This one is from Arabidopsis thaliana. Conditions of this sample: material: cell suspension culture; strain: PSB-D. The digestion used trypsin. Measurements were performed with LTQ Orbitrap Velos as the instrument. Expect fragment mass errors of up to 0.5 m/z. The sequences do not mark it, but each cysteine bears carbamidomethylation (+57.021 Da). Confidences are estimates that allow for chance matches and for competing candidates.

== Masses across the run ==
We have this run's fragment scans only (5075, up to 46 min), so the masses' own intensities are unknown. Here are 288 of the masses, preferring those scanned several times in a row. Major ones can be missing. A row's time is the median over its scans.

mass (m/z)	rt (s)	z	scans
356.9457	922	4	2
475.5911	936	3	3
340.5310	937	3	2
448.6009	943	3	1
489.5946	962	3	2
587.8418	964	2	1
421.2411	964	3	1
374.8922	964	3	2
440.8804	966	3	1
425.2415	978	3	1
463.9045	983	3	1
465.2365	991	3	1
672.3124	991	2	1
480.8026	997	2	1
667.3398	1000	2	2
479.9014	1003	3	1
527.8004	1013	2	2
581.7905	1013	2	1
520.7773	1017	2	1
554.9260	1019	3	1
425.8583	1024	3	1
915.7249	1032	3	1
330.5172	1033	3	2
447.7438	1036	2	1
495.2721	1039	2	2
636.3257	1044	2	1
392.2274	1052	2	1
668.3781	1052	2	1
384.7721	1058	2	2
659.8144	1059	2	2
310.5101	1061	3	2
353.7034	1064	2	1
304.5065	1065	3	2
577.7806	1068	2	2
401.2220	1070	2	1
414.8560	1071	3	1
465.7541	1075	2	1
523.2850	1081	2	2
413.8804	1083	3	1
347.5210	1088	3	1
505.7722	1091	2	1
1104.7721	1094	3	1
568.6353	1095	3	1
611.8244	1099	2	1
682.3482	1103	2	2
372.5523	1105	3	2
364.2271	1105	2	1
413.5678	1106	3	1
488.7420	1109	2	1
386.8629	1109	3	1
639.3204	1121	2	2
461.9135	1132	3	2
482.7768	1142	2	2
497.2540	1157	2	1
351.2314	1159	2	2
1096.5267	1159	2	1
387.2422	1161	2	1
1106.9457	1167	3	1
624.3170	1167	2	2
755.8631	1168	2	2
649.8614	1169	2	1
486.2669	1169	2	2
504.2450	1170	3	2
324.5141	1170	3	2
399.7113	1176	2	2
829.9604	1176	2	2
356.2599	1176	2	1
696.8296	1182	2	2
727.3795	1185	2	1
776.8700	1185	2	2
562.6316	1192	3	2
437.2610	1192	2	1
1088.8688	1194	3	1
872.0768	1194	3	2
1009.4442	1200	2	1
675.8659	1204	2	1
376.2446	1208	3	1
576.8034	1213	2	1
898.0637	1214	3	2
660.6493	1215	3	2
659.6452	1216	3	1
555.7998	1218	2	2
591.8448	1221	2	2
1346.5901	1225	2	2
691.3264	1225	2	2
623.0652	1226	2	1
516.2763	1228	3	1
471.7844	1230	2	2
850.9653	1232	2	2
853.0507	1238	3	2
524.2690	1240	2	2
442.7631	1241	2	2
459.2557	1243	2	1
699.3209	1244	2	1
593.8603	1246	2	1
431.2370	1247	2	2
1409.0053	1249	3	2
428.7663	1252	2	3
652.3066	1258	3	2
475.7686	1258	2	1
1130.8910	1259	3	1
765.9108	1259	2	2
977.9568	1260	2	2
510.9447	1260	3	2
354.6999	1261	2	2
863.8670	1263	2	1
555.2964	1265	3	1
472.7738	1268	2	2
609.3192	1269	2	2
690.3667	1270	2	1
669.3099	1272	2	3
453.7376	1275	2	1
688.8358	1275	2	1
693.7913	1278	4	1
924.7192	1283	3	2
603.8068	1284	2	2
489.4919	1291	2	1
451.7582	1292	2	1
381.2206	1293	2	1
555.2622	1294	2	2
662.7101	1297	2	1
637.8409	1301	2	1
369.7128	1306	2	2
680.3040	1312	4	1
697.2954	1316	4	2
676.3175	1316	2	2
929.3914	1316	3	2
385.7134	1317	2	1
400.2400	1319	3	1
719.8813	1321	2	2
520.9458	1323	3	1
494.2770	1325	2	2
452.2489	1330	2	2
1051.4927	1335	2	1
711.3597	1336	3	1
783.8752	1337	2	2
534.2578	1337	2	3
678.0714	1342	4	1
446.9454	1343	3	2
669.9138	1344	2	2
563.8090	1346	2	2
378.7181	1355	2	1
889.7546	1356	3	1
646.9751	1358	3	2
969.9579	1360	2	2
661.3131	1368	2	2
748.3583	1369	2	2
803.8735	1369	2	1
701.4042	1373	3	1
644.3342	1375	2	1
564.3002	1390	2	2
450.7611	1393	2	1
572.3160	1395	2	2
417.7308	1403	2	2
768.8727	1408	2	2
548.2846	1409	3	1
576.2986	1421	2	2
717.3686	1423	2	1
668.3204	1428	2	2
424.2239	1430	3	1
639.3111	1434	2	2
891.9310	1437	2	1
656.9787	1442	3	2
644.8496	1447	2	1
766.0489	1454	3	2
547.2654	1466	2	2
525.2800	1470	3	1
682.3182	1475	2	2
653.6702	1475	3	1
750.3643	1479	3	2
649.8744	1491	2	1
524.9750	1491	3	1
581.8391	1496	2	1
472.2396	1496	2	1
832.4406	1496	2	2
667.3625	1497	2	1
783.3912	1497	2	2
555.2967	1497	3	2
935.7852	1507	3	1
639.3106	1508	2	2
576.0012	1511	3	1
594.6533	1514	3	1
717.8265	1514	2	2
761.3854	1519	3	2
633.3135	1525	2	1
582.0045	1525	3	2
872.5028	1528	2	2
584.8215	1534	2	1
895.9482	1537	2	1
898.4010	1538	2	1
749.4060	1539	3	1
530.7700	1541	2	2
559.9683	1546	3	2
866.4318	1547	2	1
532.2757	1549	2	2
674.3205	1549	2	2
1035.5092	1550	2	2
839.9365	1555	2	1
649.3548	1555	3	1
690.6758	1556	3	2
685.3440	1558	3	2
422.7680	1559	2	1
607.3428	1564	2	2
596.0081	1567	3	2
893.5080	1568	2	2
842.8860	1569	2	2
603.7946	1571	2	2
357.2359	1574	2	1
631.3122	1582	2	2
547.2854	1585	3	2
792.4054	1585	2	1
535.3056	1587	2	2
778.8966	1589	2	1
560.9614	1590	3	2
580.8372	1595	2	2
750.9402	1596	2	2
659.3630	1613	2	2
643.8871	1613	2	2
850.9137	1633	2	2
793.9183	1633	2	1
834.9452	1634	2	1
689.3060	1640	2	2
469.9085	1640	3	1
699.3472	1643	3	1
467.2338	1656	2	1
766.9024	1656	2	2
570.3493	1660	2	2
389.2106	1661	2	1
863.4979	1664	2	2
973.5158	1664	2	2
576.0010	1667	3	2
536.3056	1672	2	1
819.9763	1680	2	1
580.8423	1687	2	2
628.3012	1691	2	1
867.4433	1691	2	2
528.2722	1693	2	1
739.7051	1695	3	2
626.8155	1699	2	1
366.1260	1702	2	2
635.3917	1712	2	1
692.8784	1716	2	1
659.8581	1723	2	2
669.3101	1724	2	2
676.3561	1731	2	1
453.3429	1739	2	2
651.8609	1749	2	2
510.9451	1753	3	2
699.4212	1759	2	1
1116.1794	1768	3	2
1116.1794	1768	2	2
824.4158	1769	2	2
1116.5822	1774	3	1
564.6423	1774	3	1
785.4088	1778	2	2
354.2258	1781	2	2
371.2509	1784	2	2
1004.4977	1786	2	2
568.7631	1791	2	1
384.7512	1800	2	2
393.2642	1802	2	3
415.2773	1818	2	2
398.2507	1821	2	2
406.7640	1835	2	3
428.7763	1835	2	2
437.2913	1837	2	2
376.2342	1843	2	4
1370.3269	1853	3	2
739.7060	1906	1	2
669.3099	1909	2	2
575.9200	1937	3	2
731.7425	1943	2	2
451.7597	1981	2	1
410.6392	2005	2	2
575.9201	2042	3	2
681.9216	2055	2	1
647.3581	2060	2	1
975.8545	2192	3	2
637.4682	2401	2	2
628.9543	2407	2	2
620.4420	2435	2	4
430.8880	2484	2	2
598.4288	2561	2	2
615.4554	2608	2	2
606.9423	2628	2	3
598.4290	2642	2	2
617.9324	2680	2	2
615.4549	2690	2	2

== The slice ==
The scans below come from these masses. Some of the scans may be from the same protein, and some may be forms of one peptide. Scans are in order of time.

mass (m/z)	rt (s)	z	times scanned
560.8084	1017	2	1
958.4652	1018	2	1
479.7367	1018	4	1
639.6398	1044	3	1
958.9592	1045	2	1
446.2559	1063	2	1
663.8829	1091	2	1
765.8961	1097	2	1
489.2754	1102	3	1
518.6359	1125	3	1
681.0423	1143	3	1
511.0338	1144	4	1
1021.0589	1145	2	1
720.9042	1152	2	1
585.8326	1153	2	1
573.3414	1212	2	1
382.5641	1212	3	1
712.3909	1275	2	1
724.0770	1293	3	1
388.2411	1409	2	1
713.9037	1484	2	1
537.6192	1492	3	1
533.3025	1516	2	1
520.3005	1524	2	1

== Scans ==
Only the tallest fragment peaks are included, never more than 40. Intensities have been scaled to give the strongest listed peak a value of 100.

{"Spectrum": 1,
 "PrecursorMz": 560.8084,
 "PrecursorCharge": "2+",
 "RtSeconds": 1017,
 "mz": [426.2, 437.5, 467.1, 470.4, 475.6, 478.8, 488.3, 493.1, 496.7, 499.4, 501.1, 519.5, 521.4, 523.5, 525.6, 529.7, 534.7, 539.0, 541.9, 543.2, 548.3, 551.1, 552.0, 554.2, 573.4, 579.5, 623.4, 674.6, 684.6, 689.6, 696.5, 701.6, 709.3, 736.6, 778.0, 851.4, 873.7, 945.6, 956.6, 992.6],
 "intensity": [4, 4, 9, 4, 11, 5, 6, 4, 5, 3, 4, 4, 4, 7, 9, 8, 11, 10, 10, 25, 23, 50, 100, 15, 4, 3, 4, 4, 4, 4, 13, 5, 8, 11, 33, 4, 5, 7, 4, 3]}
Candidates, best first:
1. GIVDHTITHK [fairly confident, 90%]
From: Pumilio homolog 24 (APUM24, Q9LRZ3)
Annotation:
851.4,y7
426.2,y7 2+
475.6,y8 2+
623.4,b6
956.6,b9-H2O
736.6,y6 or b7
552.0,parent-H2O 2+

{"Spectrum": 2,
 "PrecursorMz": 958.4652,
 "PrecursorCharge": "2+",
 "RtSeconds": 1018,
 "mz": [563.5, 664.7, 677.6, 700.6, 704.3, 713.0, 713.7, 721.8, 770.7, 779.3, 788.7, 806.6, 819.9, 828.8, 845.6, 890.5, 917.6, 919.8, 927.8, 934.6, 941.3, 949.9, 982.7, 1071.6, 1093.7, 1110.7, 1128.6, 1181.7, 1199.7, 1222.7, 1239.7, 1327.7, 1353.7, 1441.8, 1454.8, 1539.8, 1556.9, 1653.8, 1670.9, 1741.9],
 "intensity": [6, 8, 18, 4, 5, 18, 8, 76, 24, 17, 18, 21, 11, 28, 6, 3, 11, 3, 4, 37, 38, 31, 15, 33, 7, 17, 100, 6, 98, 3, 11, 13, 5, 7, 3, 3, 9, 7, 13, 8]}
Candidates, best first:
1. FIVDNKAGHQENTSEAR [confident, 99%]
From: Vesicle-associated protein 1-1 (PVA11, Q8VZ95)
Annotation:
563.5,y5
806.6,y7
934.6,y8
1071.6,y9
1128.6,y10
1199.7,y11
1327.7,y12
664.7,y12 2+
1441.8,y13
721.8,y13 2+
1556.9,y14
779.3,y14 2+
828.8,y15 2+
788.7,b7
845.6,b8
982.7,b9
1110.7,b10
1239.7,b11
1353.7,b12
1454.8,b13
1670.9,b15
1741.9,b16
1181.7,y11-H2O
1539.8,y14-NH3
700.6,b6-NH3
1093.7,b10-NH3
1222.7,b11-NH3
1653.8,b15-NH3
677.6,y6 or b12 2+
770.7,b7-H2O or y14-NH3 2+
949.9,parent-H2O 2+

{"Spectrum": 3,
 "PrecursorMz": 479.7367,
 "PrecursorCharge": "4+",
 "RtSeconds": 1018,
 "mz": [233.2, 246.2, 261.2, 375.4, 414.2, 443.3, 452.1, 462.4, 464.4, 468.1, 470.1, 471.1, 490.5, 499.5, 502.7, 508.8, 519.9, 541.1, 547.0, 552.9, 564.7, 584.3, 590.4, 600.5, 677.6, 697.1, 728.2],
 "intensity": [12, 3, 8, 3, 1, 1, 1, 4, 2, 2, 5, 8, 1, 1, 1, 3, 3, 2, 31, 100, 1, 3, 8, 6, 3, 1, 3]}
Candidates, best first:
1. FIVDNKAGHQENTSEAR [confident, 99%]
From: Vesicle-associated protein 1-1 (PVA11, Q8VZ95)
Annotation:
246.2,y2
375.4,y3
462.4,y4
600.5,y11 2+
552.9,y15 3+
590.4,y16 3+
261.2,b2
728.2,b13 2+
233.2,a2
547.0,b10-H2O 2+ or y15-H2O 3+

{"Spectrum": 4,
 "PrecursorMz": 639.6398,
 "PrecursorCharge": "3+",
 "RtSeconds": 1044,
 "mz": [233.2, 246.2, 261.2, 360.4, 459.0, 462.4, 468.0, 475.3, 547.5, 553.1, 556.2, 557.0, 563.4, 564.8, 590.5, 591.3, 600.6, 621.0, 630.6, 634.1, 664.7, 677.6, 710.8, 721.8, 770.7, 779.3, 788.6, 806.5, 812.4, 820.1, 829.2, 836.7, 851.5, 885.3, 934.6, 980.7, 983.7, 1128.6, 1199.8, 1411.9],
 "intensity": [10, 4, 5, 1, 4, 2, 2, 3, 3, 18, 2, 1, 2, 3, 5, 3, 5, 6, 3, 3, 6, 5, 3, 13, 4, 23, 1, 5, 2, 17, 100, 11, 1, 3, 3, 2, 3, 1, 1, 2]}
Compared with scan 3, the neutral mass is about 0.98 Da heavier. Recurring here: scan 3's b2, y2, y4, y11 2+ and y15 3+.
Candidates, best first:
1. FIVDN(deam)KAGHQENTSEAR [confident, 98%]
From: Vesicle-associated protein 1-1 (PVA11, Q8VZ95)
Annotation:
246.2,y2
462.4,y4
677.6,y6
806.5,y7
934.6,y8
1128.6,y10
564.8,y10 2+
1199.8,y11
600.6,y11 2+
664.7,y12 2+
721.8,y13 2+
779.3,y14 2+
829.2,y15 2+
553.1,y15 3+
261.2,b2
360.4,b3
475.3,b4
590.5,b5
983.7,b9
621.0,b11 2+
836.7,b15 2+
459.0,y8-H2O 2+
770.7,y14-H2O 2+
820.1,y15-H2O 2+
233.2,a2
634.1,parent-H2O 3+

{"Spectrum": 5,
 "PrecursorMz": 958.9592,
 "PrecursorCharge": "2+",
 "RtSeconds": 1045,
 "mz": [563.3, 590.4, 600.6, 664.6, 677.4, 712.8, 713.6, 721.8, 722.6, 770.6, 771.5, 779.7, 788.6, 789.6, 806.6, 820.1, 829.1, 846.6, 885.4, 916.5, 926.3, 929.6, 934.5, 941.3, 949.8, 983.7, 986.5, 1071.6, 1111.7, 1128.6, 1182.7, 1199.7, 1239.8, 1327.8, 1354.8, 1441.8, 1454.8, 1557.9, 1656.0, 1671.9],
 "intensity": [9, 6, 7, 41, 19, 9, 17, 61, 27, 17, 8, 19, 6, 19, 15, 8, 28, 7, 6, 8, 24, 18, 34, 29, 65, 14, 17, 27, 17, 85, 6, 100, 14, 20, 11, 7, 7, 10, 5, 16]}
Same neutral mass as scan 4, at another charge and at about the same time. The peaks in common include scan 4's y8, y10, y11, y11 2+, y12 2+, y13 2+, y14 2+ and y15 2+.
Candidates, best first:
1. FIVDN(deam)KAGHQENTSEAR [confident, 98%]
From: Vesicle-associated protein 1-1 (PVA11, Q8VZ95)
Annotation:
563.3,y5
677.4,y6
806.6,y7
934.5,y8
1071.6,y9
1128.6,y10
1199.7,y11
600.6,y11 2+
1327.8,y12
664.6,y12 2+
721.8,y13 2+
1557.9,y14
779.7,y14 2+
829.1,y15 2+
885.4,y16 2+
590.4,b5
789.6,b7
846.6,b8
983.7,b9
1111.7,b10
1354.8,b12
1671.9,b15
788.6,y7-H2O
916.5,y8-H2O
1182.7,y11-NH3
770.6,y14-H2O 2+
820.1,y15-H2O 2+
949.8,parent-H2O 2+

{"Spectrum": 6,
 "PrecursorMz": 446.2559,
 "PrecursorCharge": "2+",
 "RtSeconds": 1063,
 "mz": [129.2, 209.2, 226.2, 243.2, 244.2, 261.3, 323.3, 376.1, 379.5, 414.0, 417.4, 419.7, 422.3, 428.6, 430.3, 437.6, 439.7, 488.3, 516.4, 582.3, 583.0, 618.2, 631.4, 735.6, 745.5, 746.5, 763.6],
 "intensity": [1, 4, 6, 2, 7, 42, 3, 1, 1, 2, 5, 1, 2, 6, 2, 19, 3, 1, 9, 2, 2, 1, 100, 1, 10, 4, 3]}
Candidates, best first:
1. RFIVDNK [confident, 99%]
From: Vesicle-associated protein 1-1 (PVA11, Q8VZ95)
Annotation:
261.3,y2
417.4,b3
516.4,b4
631.4,b5
745.5,b6
243.2,y2-H2O
244.2,y2-NH3
437.6,parent-H2O 2+
746.5,b6 13C

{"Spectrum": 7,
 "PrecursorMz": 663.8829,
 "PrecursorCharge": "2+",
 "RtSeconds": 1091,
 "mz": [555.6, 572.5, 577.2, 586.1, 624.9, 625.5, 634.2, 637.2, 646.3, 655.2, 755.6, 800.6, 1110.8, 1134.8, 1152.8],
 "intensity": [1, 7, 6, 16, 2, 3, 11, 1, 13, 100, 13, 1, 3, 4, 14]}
Candidates, best first:
1. LQRELDQLRR [fairly confident, 90%]
From: Vesicle-associated protein 1-1 (PVA11, Q8VZ95)
Annotation:
572.5,y4
755.6,b6
1152.8,b9
577.2,b9 2+
1134.8,b9-H2O
655.2,parent-H2O 2+

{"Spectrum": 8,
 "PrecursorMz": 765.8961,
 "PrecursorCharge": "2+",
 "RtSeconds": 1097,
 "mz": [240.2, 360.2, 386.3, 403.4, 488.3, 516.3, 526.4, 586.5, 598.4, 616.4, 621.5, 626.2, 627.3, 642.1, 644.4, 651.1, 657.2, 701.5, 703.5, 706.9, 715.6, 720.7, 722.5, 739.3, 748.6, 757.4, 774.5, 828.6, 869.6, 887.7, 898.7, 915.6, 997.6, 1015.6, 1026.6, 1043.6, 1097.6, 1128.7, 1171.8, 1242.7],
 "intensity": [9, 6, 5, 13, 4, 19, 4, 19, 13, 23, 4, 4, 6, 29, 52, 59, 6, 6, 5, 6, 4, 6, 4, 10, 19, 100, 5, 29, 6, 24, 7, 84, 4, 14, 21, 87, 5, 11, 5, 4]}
Candidates, best first:
1. TEEKQSAIQLNNR [confident, 99%]
From: Vesicle-associated protein 1-1 (PVA11, Q8VZ95)
Annotation:
403.4,y3
516.3,y4
644.4,y5
828.6,y7
915.6,y8
1043.6,y9
1171.8,y10
586.5,y10 2+
651.1,y11 2+
715.6,y12 2+
360.2,b3
488.3,b4
616.4,b5
703.5,b6
774.5,b7
887.7,b8
1015.6,b9
1128.7,b10
1242.7,b11
386.3,y3-NH3
627.3,y5-NH3
898.7,y8-NH3
1026.6,y9-NH3
642.1,y11-H2O 2+
598.4,b5-H2O
869.6,b8-H2O
997.6,b9-H2O

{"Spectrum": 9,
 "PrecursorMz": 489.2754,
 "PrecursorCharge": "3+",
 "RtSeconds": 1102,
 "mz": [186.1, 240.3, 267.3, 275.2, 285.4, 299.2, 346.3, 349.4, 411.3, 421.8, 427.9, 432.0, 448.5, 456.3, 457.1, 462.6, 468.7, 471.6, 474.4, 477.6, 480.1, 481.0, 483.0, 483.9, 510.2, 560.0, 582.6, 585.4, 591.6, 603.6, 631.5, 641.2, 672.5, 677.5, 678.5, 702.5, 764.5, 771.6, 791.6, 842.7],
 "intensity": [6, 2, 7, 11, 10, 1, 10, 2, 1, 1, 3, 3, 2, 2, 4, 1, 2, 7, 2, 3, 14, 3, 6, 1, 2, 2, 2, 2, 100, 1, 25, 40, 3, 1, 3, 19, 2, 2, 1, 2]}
Candidates, best first:
1. GKVPEIAVSHVSSR [confident, 99%]
From: Pumilio homolog 24 (APUM24, Q9LRZ3)
Annotation:
349.4,y3
672.5,y6
771.6,y7
591.6,y11 2+
641.2,y12 2+
427.9,y12 3+
186.1,b2
285.4,b3
510.2,b10 2+
267.3,b3-H2O
678.5,b7-NH3

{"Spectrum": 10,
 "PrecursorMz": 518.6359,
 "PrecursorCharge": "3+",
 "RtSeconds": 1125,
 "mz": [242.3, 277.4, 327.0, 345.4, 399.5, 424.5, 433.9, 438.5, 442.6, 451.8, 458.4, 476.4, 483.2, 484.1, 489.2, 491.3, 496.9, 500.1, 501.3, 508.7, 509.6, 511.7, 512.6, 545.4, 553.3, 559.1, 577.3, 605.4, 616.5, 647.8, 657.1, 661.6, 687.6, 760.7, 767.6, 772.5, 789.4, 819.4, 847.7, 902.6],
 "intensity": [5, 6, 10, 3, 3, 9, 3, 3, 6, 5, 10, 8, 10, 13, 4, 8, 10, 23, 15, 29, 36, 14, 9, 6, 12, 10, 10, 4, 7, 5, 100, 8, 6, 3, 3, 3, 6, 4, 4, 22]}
Candidates, best first:
1. IKPVHLVDVPGHSR [confident, 98%]
From: Signal recognition particle receptor subunit beta (C24_LOCUS21274, A0A5S9Y1P0)
Annotation:
553.3,y5
327.0,y6 2+
767.6,y7
433.9,y8 2+
559.1,y10 2+
657.1,y12 2+
242.3,b2
902.6,b8
451.8,b8 2+

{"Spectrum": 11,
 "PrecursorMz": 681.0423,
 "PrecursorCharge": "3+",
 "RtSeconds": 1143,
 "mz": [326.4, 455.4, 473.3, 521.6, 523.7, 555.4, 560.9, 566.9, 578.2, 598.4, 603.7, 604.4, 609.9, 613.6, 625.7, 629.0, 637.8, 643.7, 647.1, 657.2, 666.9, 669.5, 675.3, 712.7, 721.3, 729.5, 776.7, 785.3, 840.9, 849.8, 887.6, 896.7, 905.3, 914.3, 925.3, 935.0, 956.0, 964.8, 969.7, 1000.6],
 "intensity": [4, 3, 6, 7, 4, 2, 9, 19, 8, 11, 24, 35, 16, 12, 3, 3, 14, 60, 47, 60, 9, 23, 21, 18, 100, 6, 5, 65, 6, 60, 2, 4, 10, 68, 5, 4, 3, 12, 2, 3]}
Candidates, best first:
1. LTEEKQSAIQLNNRLQR [confident, 99%]
From: Vesicle-associated protein 1-1 (PVA11, Q8VZ95)
Annotation:
521.6,y8 2+
578.2,y9 2+
613.6,y10 2+
657.2,y11 2+
721.3,y12 2+
785.3,y13 2+
523.7,y13 3+
849.8,y14 2+
566.9,y14 3+
914.3,y15 2+
609.9,y15 3+
964.8,y16 2+
643.7,y16 3+
473.3,b4
729.5,b6
887.6,b8
1000.6,b9
555.4,y4-NH3
560.9,y14-H2O 3+
675.3,parent-H2O 3+

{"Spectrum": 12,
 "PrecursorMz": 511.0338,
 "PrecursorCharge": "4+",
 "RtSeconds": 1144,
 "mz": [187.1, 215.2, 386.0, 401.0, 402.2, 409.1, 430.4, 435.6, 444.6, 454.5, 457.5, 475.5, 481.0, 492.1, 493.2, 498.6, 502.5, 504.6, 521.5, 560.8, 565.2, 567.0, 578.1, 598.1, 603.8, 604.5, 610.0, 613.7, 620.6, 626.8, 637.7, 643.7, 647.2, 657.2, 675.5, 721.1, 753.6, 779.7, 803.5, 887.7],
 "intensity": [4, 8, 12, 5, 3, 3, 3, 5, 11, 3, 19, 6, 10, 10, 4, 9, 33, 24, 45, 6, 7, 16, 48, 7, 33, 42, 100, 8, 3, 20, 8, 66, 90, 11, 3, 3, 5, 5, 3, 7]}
The same neutral mass as scan 11, at another charge and at about the same time. Shared peaks include that scan's y8 2+, y9 2+, y10 2+, y11 2+, y12 2+, y14 3+, y15 3+ and y16 3+.
Candidates, best first:
1. LTEEKQSAIQLNNRLQR [confident, 99%]
From: Vesicle-associated protein 1-1 (PVA11, Q8VZ95)
Annotation:
457.5,y7 2+
521.5,y8 2+
578.1,y9 2+
386.0,y9 3+
613.7,y10 2+
657.2,y11 2+
721.1,y12 2+
481.0,y12 3+
567.0,y14 3+
610.0,y15 3+
643.7,y16 3+
215.2,b2
444.6,b8 2+
187.1,a2
492.1,b9-H2O 2+ or b9-NH3 2+

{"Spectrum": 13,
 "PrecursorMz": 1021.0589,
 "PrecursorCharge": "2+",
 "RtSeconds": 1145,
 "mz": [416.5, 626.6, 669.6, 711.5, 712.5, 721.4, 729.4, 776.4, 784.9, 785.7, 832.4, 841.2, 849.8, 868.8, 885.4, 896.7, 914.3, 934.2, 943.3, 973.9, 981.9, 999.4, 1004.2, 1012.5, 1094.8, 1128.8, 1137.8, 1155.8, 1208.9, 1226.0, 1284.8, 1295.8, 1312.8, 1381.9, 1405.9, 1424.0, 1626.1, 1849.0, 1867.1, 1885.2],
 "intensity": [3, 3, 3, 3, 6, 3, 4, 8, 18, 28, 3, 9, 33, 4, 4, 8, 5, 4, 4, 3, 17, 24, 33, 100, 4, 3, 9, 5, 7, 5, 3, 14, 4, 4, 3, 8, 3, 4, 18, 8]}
Same neutral mass as scan 11, at another charge and at about the same time. The peaks in common include scan 11's b6, y13 2+, y14 2+ and y15 2+.
Candidates, best first:
1. LTEEKQSAIQLNNRLQR [confident, 99%]
From: Vesicle-associated protein 1-1 (PVA11, Q8VZ95)
Annotation:
1312.8,y11
784.9,y13 2+
849.8,y14 2+
914.3,y15 2+
729.4,b6
1128.8,b10
1867.1,b16
934.2,b16 2+
896.7,y7-NH3
1137.8,y9-NH3
1208.9,y10-NH3
1295.8,y11-NH3
1424.0,y12-NH3
711.5,b6-H2O
1849.0,b16-H2O
776.4,y13-H2O 2+ or y13-NH3 2+
1012.5,parent-H2O 2+

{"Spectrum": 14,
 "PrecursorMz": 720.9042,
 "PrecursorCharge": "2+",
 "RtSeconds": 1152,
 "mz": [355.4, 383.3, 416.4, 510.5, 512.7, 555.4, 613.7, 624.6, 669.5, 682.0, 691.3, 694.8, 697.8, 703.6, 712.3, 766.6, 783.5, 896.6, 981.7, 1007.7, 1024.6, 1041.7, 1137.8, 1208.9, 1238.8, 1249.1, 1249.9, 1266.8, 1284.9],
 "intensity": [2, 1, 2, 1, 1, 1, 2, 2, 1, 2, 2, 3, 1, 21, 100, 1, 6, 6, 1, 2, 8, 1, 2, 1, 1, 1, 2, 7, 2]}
Candidates, best first:
1. QSAIQLNNRLQR [fairly confident, 90%]
From: Vesicle-associated protein 1-1 (PVA11, Q8VZ95)
Annotation:
416.4,y3
1266.8,b11
783.5,y6-NH3
896.6,y7-NH3
1024.6,y8-NH3
1137.8,y9-NH3
712.3,parent-H2O 2+

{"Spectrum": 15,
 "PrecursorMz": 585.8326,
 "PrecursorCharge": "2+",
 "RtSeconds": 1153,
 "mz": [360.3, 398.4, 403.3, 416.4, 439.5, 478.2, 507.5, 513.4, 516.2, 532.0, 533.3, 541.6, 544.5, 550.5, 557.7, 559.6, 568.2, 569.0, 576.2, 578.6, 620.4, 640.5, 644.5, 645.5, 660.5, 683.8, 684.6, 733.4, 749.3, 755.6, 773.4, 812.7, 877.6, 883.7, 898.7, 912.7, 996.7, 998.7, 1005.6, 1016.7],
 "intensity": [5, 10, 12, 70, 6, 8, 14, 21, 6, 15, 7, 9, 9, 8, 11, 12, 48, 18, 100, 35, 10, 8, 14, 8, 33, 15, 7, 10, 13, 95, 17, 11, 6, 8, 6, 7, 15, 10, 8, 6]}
Relative to scan 7, the neutral mass is about 156.10 Da lighter. The peaks in common include scan 7's b6. Shifted by that mass: that scan's b9 to 996.7 (b8 here), y4 to 416.4 (y3 here).
Candidates, best first:
1. LQRELDQLR [confident, 99%]
From: Vesicle-associated protein 1-1 (PVA11, Q8VZ95)
Annotation:
416.4,y3
644.5,y5
398.4,b3
640.5,b5
755.6,b6
883.7,b7
996.7,b8
513.4,y4-H2O
912.7,y7-NH3

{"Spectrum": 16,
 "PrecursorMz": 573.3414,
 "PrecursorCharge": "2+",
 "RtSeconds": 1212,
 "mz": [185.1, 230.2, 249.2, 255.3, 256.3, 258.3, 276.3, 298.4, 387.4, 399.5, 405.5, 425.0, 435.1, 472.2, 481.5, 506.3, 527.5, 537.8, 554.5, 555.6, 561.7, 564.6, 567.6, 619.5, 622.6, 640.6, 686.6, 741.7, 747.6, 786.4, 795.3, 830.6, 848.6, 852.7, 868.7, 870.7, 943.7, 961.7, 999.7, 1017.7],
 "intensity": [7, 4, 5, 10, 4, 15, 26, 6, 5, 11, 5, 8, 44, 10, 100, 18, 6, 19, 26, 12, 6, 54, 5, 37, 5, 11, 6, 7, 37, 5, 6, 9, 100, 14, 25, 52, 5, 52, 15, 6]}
Candidates, best first:
1. ALITKLTEEK [confident, 99%]
From: Vesicle-associated protein 1-1 (PVA11, Q8VZ95)
Annotation:
276.3,y2
405.5,y3
506.3,y4
619.5,y5
747.6,y6
848.6,y7
425.0,y7 2+
961.7,y8
481.5,y8 2+
185.1,b2
298.4,b3
399.5,b4
527.5,b5
640.6,b6
741.7,b7
870.7,b8
999.7,b9
258.3,y2-H2O
387.4,y3-H2O
830.6,y7-H2O
943.7,y8-H2O
622.6,b6-H2O
852.7,b8-H2O
564.6,parent-H2O 2+

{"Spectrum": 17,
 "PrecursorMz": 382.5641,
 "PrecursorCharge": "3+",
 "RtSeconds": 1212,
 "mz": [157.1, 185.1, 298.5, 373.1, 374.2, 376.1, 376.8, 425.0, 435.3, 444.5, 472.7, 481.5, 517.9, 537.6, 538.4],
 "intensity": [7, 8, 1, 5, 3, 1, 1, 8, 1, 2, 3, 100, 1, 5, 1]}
The same neutral mass as scan 16, in a different charge state and at about the same time. Recurring here: scan 16's b2, y7 2+ and y8 2+.
Candidates, best first:
1. ALITKLTEEK [confident, 99%]
From: Vesicle-associated protein 1-1 (PVA11, Q8VZ95)
Annotation:
425.0,y7 2+
481.5,y8 2+
185.1,b2
157.1,a2

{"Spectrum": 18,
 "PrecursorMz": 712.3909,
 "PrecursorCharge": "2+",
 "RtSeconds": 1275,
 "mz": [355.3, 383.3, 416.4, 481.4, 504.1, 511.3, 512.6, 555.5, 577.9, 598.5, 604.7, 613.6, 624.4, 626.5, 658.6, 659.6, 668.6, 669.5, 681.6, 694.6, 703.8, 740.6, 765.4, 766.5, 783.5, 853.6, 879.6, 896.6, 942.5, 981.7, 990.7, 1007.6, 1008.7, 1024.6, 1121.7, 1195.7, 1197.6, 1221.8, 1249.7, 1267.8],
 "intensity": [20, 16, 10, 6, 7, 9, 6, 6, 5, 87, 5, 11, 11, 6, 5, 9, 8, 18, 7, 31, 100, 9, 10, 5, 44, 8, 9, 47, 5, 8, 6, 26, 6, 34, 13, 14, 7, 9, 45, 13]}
Compared with scan 11, the neutral mass is about 617.34 Da lighter. Shared peaks include that scan's y9 2+ and y10 2+. Shifted by that mass: scan 11's b9 to 383.3 (b4 here).
Candidates, best first:
1. (pyro)-QSAIQLNNRLQR [confident, 99%]
From: Vesicle-associated protein 1-1 (PVA11, Q8VZ95)
Annotation:
416.4,y3
577.9,y9 2+
613.6,y10 2+
383.3,b4
511.3,b5
624.4,b6
1121.7,b10
1249.7,b11
555.5,y4-NH3
669.5,y5-NH3
783.5,y6-NH3
896.6,y7-NH3
1024.6,y8-NH3
990.7,b9-H2O
355.3,a4
703.8,parent-H2O 2+

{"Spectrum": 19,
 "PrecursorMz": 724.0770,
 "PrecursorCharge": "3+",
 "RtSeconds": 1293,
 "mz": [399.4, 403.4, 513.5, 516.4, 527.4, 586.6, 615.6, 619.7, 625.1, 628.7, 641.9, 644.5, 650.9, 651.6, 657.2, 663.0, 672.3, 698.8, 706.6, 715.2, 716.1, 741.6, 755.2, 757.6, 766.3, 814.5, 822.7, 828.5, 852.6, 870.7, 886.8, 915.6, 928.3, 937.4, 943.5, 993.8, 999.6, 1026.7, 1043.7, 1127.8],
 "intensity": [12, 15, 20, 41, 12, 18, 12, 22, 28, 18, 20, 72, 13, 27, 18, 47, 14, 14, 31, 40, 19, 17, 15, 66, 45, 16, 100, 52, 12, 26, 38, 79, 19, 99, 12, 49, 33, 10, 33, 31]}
Compared with scan 8, this peptide measures about 639.43 Da heavier. The peaks in common include that scan's y3, y4, y5, y8, y9, y10 2+ and y11 2+. Shifted by that mass: that scan's b3 to 999.6 (b9 here), b4 to 1127.8 (b10 here).
Candidates, best first:
1. ALITKLTEEKQSAIQLNNR [confident, 99%]
From: Vesicle-associated protein 1-1 (PVA11, Q8VZ95)
Annotation:
403.4,y3
516.4,y4
644.5,y5
757.6,y6
915.6,y8
1043.7,y9
586.6,y10 2+
650.9,y11 2+
766.3,y13 2+
822.7,y14 2+
886.8,y15 2+
937.4,y16 2+
625.1,y16 3+
993.8,y17 2+
399.4,b4
527.4,b5
741.6,b7
870.7,b8
999.6,b9
1127.8,b10
628.7,b11 2+
672.3,b12 2+
513.5,y9-H2O 2+
641.9,y11-H2O 2+
928.3,y16-H2O 2+
852.6,b8-H2O
755.2,b14-H2O 2+
663.0,y17 3+ or b12-H2O 2+
828.5,y7 or b15 2+

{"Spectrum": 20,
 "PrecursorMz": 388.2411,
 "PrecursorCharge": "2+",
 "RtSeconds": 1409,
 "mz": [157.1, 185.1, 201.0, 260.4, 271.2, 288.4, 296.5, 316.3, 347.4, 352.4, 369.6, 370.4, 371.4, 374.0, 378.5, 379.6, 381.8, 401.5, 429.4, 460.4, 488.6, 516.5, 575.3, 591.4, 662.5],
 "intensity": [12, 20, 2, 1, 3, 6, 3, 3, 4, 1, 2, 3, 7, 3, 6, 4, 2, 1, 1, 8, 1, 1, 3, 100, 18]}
Candidates, best first:
1. LAMLSIK [confident, 99%]
From: Pumilio homolog 24 (APUM24, Q9LRZ3)
Annotation:
260.4,y2
347.4,y3
460.4,y4
591.4,y5
296.5,y5 2+
662.5,y6
185.1,b2
316.3,b3
429.4,b4
157.1,a2
288.4,a3

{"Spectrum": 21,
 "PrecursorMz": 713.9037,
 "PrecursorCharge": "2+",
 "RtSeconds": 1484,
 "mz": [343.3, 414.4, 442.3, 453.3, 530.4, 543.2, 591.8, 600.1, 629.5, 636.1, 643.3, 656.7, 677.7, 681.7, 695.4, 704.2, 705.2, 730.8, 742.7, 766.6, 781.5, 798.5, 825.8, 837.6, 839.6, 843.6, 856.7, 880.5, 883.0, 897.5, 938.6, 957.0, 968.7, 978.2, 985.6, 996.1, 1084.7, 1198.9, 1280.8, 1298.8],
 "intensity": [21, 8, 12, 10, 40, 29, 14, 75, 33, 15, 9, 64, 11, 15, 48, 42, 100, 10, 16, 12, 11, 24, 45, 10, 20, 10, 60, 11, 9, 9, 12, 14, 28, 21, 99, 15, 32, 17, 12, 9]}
Candidates, best first:
1. DINVENLVNLRK [confident, 99%]
From: a variant or close relative of Protein TIC110, chloroplastic (TIC110, Q8LPR9)
Annotation:
530.4,y4
629.5,y5
742.7,y6
856.7,y7
985.6,y8
1084.7,y9
543.2,y9 2+
1198.9,y10
600.1,y10 2+
656.7,y11 2+
343.3,b3
442.3,b4
798.5,b7
897.5,b8
1280.8,b11
839.6,y7-NH3
968.7,y8-NH3
781.5,b7-NH3
880.5,b8-NH3
414.4,a4
705.2,parent-H2O 2+

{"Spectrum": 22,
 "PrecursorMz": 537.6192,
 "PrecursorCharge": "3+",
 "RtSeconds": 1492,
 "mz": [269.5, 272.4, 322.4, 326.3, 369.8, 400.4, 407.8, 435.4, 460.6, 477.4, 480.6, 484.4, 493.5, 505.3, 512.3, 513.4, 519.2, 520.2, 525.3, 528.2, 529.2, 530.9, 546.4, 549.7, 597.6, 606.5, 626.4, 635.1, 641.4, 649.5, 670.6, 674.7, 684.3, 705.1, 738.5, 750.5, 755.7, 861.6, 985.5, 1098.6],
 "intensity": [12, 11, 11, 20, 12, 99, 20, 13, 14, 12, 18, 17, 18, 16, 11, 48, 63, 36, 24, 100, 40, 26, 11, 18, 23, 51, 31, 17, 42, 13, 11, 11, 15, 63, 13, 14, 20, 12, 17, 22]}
Candidates, best first:
1. SDNTKFYEILGVPK [confident, 99%]
From: Chaperone protein dnaJ 3 (ATJ3, Q94AW8) (or a close relative)
Annotation:
400.4,y4
513.4,y5
626.4,y6
755.7,y7
705.1,y12 2+
546.4,b5
985.5,b8
493.5,b8 2+
1098.6,b9
549.7,b9 2+
606.5,b10 2+
635.1,b11 2+
684.3,b12 2+
326.3,y3-NH3
738.5,y7-NH3
484.4,b8-H2O 2+
597.6,y10 2+ or b10-H2O 2+

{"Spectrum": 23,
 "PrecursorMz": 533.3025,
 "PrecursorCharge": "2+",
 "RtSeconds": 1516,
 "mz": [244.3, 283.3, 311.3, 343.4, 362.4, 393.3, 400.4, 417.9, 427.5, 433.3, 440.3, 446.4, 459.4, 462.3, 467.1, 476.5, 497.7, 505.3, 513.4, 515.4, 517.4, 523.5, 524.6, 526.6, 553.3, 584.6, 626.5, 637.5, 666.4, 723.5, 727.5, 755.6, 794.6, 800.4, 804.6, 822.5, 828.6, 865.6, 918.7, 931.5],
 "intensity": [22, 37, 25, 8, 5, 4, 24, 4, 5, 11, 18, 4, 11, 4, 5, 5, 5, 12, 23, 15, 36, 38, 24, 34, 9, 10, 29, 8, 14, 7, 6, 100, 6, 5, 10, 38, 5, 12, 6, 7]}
Relative to scan 22, the neutral mass is about 545.25 Da lighter. Recurring here: that scan's y4, y5, y6 and y7. Moved by the same mass: that scan's b8 to 440.3 (b3 here), b9 to 553.3 (b4 here).
Candidates, best first:
1. FYEILGVPK [confident, 99%]
From: Chaperone protein dnaJ 3 (ATJ3, Q94AW8) (or a close relative)
Annotation:
244.3,y2
343.4,y3
400.4,y4
513.4,y5
626.5,y6
755.6,y7
918.7,y8
311.3,b2
440.3,b3
553.3,b4
666.4,b5
723.5,b6
822.5,b7
804.6,b7-H2O
283.3,a2
794.6,a7

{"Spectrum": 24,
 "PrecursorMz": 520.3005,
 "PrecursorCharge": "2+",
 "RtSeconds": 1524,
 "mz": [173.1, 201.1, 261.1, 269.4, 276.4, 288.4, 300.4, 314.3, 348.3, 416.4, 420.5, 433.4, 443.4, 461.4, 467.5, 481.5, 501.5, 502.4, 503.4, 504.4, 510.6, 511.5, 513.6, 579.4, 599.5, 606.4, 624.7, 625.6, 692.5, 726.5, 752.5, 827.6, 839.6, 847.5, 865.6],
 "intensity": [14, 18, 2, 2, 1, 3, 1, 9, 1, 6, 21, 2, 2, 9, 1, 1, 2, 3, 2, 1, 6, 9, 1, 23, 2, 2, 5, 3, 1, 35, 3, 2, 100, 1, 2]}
Candidates, best first:
1. TVLFYQLR [confident, 99%]
From: Signal recognition particle receptor subunit beta (C24_LOCUS21274, A0A5S9Y1P0)
Annotation:
288.4,y2
416.4,y3
579.4,y4
726.5,y5
839.6,y6
420.5,y6 2+
201.1,b2
314.3,b3
461.4,b4
752.5,b6
865.6,b7
606.4,b5-H2O
173.1,a2
433.4,a4
511.5,parent-H2O 2+

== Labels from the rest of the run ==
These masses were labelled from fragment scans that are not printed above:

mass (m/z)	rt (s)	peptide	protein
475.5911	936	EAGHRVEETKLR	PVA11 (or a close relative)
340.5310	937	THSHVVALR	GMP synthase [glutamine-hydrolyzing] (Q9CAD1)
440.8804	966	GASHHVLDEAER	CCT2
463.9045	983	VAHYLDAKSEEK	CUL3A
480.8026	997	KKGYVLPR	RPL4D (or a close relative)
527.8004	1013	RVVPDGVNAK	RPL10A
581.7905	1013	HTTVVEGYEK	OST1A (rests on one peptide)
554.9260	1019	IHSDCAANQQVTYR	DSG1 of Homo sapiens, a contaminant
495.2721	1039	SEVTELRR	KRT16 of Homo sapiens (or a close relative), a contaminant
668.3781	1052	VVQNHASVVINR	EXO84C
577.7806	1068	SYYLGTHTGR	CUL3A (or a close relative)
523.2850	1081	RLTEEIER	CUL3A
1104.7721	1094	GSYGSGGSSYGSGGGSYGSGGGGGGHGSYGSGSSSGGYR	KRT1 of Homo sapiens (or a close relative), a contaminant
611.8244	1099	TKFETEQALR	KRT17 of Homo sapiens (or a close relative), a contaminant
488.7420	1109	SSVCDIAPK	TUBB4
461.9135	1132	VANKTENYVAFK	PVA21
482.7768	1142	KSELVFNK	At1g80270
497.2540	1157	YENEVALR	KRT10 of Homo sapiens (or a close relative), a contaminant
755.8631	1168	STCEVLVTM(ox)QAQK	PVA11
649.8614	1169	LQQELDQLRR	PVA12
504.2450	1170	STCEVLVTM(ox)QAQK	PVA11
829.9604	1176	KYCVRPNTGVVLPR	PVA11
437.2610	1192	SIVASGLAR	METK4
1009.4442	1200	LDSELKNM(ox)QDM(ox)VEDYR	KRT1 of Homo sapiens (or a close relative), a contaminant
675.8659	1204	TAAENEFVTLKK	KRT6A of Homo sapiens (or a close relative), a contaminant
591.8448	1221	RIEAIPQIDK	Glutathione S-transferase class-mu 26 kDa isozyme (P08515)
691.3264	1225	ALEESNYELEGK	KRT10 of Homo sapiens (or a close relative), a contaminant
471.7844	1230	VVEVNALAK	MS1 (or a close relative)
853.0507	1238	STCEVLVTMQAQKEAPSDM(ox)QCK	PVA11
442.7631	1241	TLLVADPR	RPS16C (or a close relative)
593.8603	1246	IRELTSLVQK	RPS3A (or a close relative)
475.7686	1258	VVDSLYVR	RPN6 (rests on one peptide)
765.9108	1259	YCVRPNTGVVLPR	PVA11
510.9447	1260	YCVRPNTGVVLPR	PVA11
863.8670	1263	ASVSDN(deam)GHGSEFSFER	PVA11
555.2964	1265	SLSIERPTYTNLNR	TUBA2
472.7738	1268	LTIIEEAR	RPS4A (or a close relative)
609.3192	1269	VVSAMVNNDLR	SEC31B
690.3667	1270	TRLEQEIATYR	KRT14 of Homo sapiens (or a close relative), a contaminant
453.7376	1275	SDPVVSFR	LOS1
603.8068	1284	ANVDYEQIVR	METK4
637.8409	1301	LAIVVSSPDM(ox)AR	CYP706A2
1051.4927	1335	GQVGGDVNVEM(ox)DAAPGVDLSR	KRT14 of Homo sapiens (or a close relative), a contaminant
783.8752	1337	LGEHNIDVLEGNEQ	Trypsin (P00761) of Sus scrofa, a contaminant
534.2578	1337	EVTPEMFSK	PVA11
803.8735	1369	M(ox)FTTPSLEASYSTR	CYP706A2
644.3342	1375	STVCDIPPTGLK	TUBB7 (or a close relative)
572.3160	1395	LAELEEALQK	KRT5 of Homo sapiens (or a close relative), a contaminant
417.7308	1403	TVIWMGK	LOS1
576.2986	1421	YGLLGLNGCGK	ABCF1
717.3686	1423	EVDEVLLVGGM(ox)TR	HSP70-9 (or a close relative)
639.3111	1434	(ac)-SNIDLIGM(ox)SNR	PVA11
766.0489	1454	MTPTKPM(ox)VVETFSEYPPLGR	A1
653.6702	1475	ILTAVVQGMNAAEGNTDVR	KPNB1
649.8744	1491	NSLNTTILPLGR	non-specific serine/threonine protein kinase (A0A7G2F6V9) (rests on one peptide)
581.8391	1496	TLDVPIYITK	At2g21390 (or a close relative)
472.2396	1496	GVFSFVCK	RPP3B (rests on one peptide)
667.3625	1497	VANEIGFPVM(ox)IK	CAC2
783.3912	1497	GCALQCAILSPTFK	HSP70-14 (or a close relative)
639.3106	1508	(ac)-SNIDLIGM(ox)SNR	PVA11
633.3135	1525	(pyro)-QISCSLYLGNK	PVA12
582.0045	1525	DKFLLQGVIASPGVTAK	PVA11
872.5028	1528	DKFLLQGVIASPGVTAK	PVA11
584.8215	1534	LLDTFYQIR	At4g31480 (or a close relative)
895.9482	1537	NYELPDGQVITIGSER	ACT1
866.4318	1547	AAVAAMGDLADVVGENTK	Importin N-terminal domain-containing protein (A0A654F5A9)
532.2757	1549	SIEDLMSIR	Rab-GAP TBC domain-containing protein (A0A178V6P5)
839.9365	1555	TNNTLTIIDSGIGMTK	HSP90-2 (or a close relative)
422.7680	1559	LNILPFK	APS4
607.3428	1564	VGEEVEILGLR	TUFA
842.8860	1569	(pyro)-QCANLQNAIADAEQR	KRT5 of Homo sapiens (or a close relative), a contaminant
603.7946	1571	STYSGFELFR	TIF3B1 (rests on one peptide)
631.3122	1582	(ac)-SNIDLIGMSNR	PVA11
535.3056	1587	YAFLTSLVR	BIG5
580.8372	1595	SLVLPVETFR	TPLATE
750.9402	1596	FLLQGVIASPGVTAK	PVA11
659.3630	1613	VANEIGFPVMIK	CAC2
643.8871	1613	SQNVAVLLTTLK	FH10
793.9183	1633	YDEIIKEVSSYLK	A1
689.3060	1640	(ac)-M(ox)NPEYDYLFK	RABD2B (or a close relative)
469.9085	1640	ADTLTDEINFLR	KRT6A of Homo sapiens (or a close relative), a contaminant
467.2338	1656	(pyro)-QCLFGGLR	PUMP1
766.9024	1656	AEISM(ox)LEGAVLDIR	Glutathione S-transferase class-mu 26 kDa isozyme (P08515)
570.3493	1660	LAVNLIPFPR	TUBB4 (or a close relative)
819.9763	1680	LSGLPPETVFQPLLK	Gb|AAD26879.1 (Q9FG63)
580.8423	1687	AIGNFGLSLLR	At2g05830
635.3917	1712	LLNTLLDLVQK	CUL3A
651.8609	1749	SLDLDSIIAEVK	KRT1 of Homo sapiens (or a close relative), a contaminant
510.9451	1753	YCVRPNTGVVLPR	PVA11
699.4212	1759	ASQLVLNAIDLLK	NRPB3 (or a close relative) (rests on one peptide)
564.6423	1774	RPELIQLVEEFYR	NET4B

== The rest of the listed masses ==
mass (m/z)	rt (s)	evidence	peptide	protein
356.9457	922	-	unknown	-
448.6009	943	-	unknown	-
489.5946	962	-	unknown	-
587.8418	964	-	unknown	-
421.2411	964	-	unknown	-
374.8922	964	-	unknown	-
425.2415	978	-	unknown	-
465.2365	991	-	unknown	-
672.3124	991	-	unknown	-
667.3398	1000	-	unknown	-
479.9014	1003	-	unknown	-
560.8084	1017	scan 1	GIVDHTITHK	APUM24
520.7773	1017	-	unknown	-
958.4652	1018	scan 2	FIVDNKAGHQENTSEAR	PVA11
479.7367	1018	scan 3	FIVDNKAGHQENTSEAR	PVA11
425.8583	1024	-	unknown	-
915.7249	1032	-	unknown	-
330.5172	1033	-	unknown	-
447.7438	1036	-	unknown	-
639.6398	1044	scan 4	FIVDN(deam)KAGHQENTSEAR	PVA11
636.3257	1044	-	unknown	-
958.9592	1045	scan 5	FIVDN(deam)KAGHQENTSEAR	PVA11
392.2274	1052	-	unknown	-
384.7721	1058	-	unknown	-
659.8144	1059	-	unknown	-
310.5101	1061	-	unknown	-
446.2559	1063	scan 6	RFIVDNK	PVA11
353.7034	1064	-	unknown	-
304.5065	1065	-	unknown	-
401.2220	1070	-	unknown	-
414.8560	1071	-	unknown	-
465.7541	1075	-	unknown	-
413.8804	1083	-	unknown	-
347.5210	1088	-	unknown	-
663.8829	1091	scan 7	LQRELDQLRR	PVA11
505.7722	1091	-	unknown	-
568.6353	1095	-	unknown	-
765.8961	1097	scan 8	TEEKQSAIQLNNR	PVA11
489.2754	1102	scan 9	GKVPEIAVSHVSSR	APUM24
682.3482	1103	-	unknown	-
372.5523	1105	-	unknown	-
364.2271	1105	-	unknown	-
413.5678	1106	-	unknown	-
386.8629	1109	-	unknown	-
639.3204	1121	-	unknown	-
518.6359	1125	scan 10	IKPVHLVDVPGHSR	Signal recognition particle receptor subunit beta (A0A5S9Y1P0)
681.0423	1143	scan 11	LTEEKQSAIQLNNRLQR	PVA11
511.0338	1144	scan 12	LTEEKQSAIQLNNRLQR	PVA11
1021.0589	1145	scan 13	LTEEKQSAIQLNNRLQR	PVA11
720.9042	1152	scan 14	QSAIQLNNRLQR	PVA11
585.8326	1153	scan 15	LQRELDQLR	PVA11
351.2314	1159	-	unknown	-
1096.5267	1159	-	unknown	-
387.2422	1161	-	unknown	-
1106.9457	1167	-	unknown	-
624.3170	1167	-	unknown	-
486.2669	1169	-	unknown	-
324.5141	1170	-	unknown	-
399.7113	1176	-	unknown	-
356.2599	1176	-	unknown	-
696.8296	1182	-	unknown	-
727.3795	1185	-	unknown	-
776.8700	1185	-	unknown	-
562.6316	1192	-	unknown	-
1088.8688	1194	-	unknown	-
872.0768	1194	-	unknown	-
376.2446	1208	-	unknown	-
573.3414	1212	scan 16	ALITKLTEEK	PVA11
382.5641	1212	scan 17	ALITKLTEEK	PVA11
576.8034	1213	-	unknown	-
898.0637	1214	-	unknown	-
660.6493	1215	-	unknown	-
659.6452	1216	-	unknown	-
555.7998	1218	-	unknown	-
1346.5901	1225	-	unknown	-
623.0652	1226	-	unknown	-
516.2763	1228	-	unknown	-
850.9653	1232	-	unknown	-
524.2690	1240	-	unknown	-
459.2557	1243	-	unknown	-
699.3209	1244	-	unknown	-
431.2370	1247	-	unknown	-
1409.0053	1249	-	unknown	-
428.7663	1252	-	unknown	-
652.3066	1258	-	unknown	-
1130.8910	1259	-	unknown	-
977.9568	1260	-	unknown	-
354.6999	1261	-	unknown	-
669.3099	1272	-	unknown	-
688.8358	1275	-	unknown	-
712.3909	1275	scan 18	(pyro)-QSAIQLNNRLQR	PVA11
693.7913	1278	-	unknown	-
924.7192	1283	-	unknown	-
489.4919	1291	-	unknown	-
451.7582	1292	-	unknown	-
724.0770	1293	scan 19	ALITKLTEEKQSAIQLNNR	PVA11
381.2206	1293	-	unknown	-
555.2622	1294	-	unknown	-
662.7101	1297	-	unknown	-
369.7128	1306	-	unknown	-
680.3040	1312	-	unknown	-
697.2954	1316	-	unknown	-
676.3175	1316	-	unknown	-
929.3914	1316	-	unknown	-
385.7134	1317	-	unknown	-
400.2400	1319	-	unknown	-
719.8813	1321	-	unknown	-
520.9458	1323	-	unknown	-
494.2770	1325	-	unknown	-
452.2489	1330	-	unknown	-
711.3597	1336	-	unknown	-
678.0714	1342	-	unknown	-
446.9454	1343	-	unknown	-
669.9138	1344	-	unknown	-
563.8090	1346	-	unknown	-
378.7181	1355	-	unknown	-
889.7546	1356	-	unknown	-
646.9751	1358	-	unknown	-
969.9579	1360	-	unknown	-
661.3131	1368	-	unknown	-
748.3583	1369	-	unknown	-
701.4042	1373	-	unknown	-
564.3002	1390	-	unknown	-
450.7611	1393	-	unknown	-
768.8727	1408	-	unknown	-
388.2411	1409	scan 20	LAMLSIK	APUM24
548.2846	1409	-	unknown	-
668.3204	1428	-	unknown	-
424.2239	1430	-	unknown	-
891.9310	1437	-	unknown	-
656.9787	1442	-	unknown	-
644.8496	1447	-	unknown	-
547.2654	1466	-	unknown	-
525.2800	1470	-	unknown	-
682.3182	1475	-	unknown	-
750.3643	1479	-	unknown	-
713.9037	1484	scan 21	DINVENLVNLRK	a variant or close relative of TIC110
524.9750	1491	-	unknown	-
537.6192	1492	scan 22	SDNTKFYEILGVPK	ATJ3 (or a close relative)
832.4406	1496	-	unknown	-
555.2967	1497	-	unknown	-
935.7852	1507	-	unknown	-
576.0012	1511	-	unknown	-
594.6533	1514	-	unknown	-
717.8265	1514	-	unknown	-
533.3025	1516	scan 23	FYEILGVPK	ATJ3 (or a close relative)
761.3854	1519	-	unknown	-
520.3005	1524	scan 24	TVLFYQLR	Signal recognition particle receptor subunit beta (A0A5S9Y1P0)
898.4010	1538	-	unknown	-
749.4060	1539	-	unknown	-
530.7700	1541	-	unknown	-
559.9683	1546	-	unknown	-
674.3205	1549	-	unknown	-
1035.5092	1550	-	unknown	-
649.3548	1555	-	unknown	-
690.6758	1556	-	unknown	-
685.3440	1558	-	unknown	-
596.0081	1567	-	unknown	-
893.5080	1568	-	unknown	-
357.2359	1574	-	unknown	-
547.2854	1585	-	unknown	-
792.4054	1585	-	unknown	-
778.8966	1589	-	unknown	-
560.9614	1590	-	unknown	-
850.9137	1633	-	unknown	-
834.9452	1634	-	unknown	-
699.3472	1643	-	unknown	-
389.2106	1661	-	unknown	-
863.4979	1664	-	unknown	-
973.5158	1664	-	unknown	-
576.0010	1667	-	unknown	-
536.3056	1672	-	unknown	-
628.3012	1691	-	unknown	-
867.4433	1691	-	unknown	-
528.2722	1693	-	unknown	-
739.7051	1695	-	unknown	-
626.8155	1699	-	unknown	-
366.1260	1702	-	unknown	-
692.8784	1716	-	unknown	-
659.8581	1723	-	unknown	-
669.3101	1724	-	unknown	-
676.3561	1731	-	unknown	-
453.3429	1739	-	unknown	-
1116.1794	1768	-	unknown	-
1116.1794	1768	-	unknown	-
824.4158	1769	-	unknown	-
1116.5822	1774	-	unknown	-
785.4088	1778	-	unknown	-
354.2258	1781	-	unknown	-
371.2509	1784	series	likely an ethoxylated polymer, in a series 44.026 Da apart in neutral mass	-
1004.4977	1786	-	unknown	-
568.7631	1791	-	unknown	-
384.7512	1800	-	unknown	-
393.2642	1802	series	likely an ethoxylated polymer, in a series 44.026 Da apart in neutral mass	-
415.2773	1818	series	likely an ethoxylated polymer, in a series 44.026 Da apart in neutral mass	-
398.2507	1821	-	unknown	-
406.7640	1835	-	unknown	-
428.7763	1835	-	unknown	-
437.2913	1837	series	likely an ethoxylated polymer, in a series 44.026 Da apart in neutral mass	-
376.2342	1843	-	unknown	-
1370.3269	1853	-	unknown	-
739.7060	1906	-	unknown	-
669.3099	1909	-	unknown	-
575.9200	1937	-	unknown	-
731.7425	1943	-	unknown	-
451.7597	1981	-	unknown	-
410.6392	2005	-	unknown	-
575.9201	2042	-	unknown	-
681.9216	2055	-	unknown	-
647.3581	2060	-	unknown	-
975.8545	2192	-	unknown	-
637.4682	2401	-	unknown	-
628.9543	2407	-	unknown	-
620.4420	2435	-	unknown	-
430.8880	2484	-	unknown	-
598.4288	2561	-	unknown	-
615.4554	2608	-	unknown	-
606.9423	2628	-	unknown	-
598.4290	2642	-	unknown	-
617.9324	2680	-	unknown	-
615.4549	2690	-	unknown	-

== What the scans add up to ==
- Scans 1, 9 and 20: 3 peptides of Pumilio homolog 24 (APUM24, Q9LRZ3). These scans cover residues 121-134, 275-284 and 322-328 of its 641 residues.
- Scans 2, 3, 4, 5, 6, 7, 8, 11, 12, 13, 14, 15, 16, 17, 18 and 19: 9 peptides of Vesicle-associated protein 1-1 (PVA11, Q8VZ95). These scans cover residues 178-224 of its 256 residues.
- Scans 10 and 24: 2 peptides of Signal recognition particle receptor subunit beta (C24_LOCUS21274, A0A5S9Y1P0). These scans cover residues 96-103 and 134-147 of its 286 residues.
- Scans 22 and 23: 2 peptides of Chaperone protein dnaJ 3 (ATJ3, Q94AW8). These scans cover residues 10-23 of its 420 residues. Each could also come from a close relative.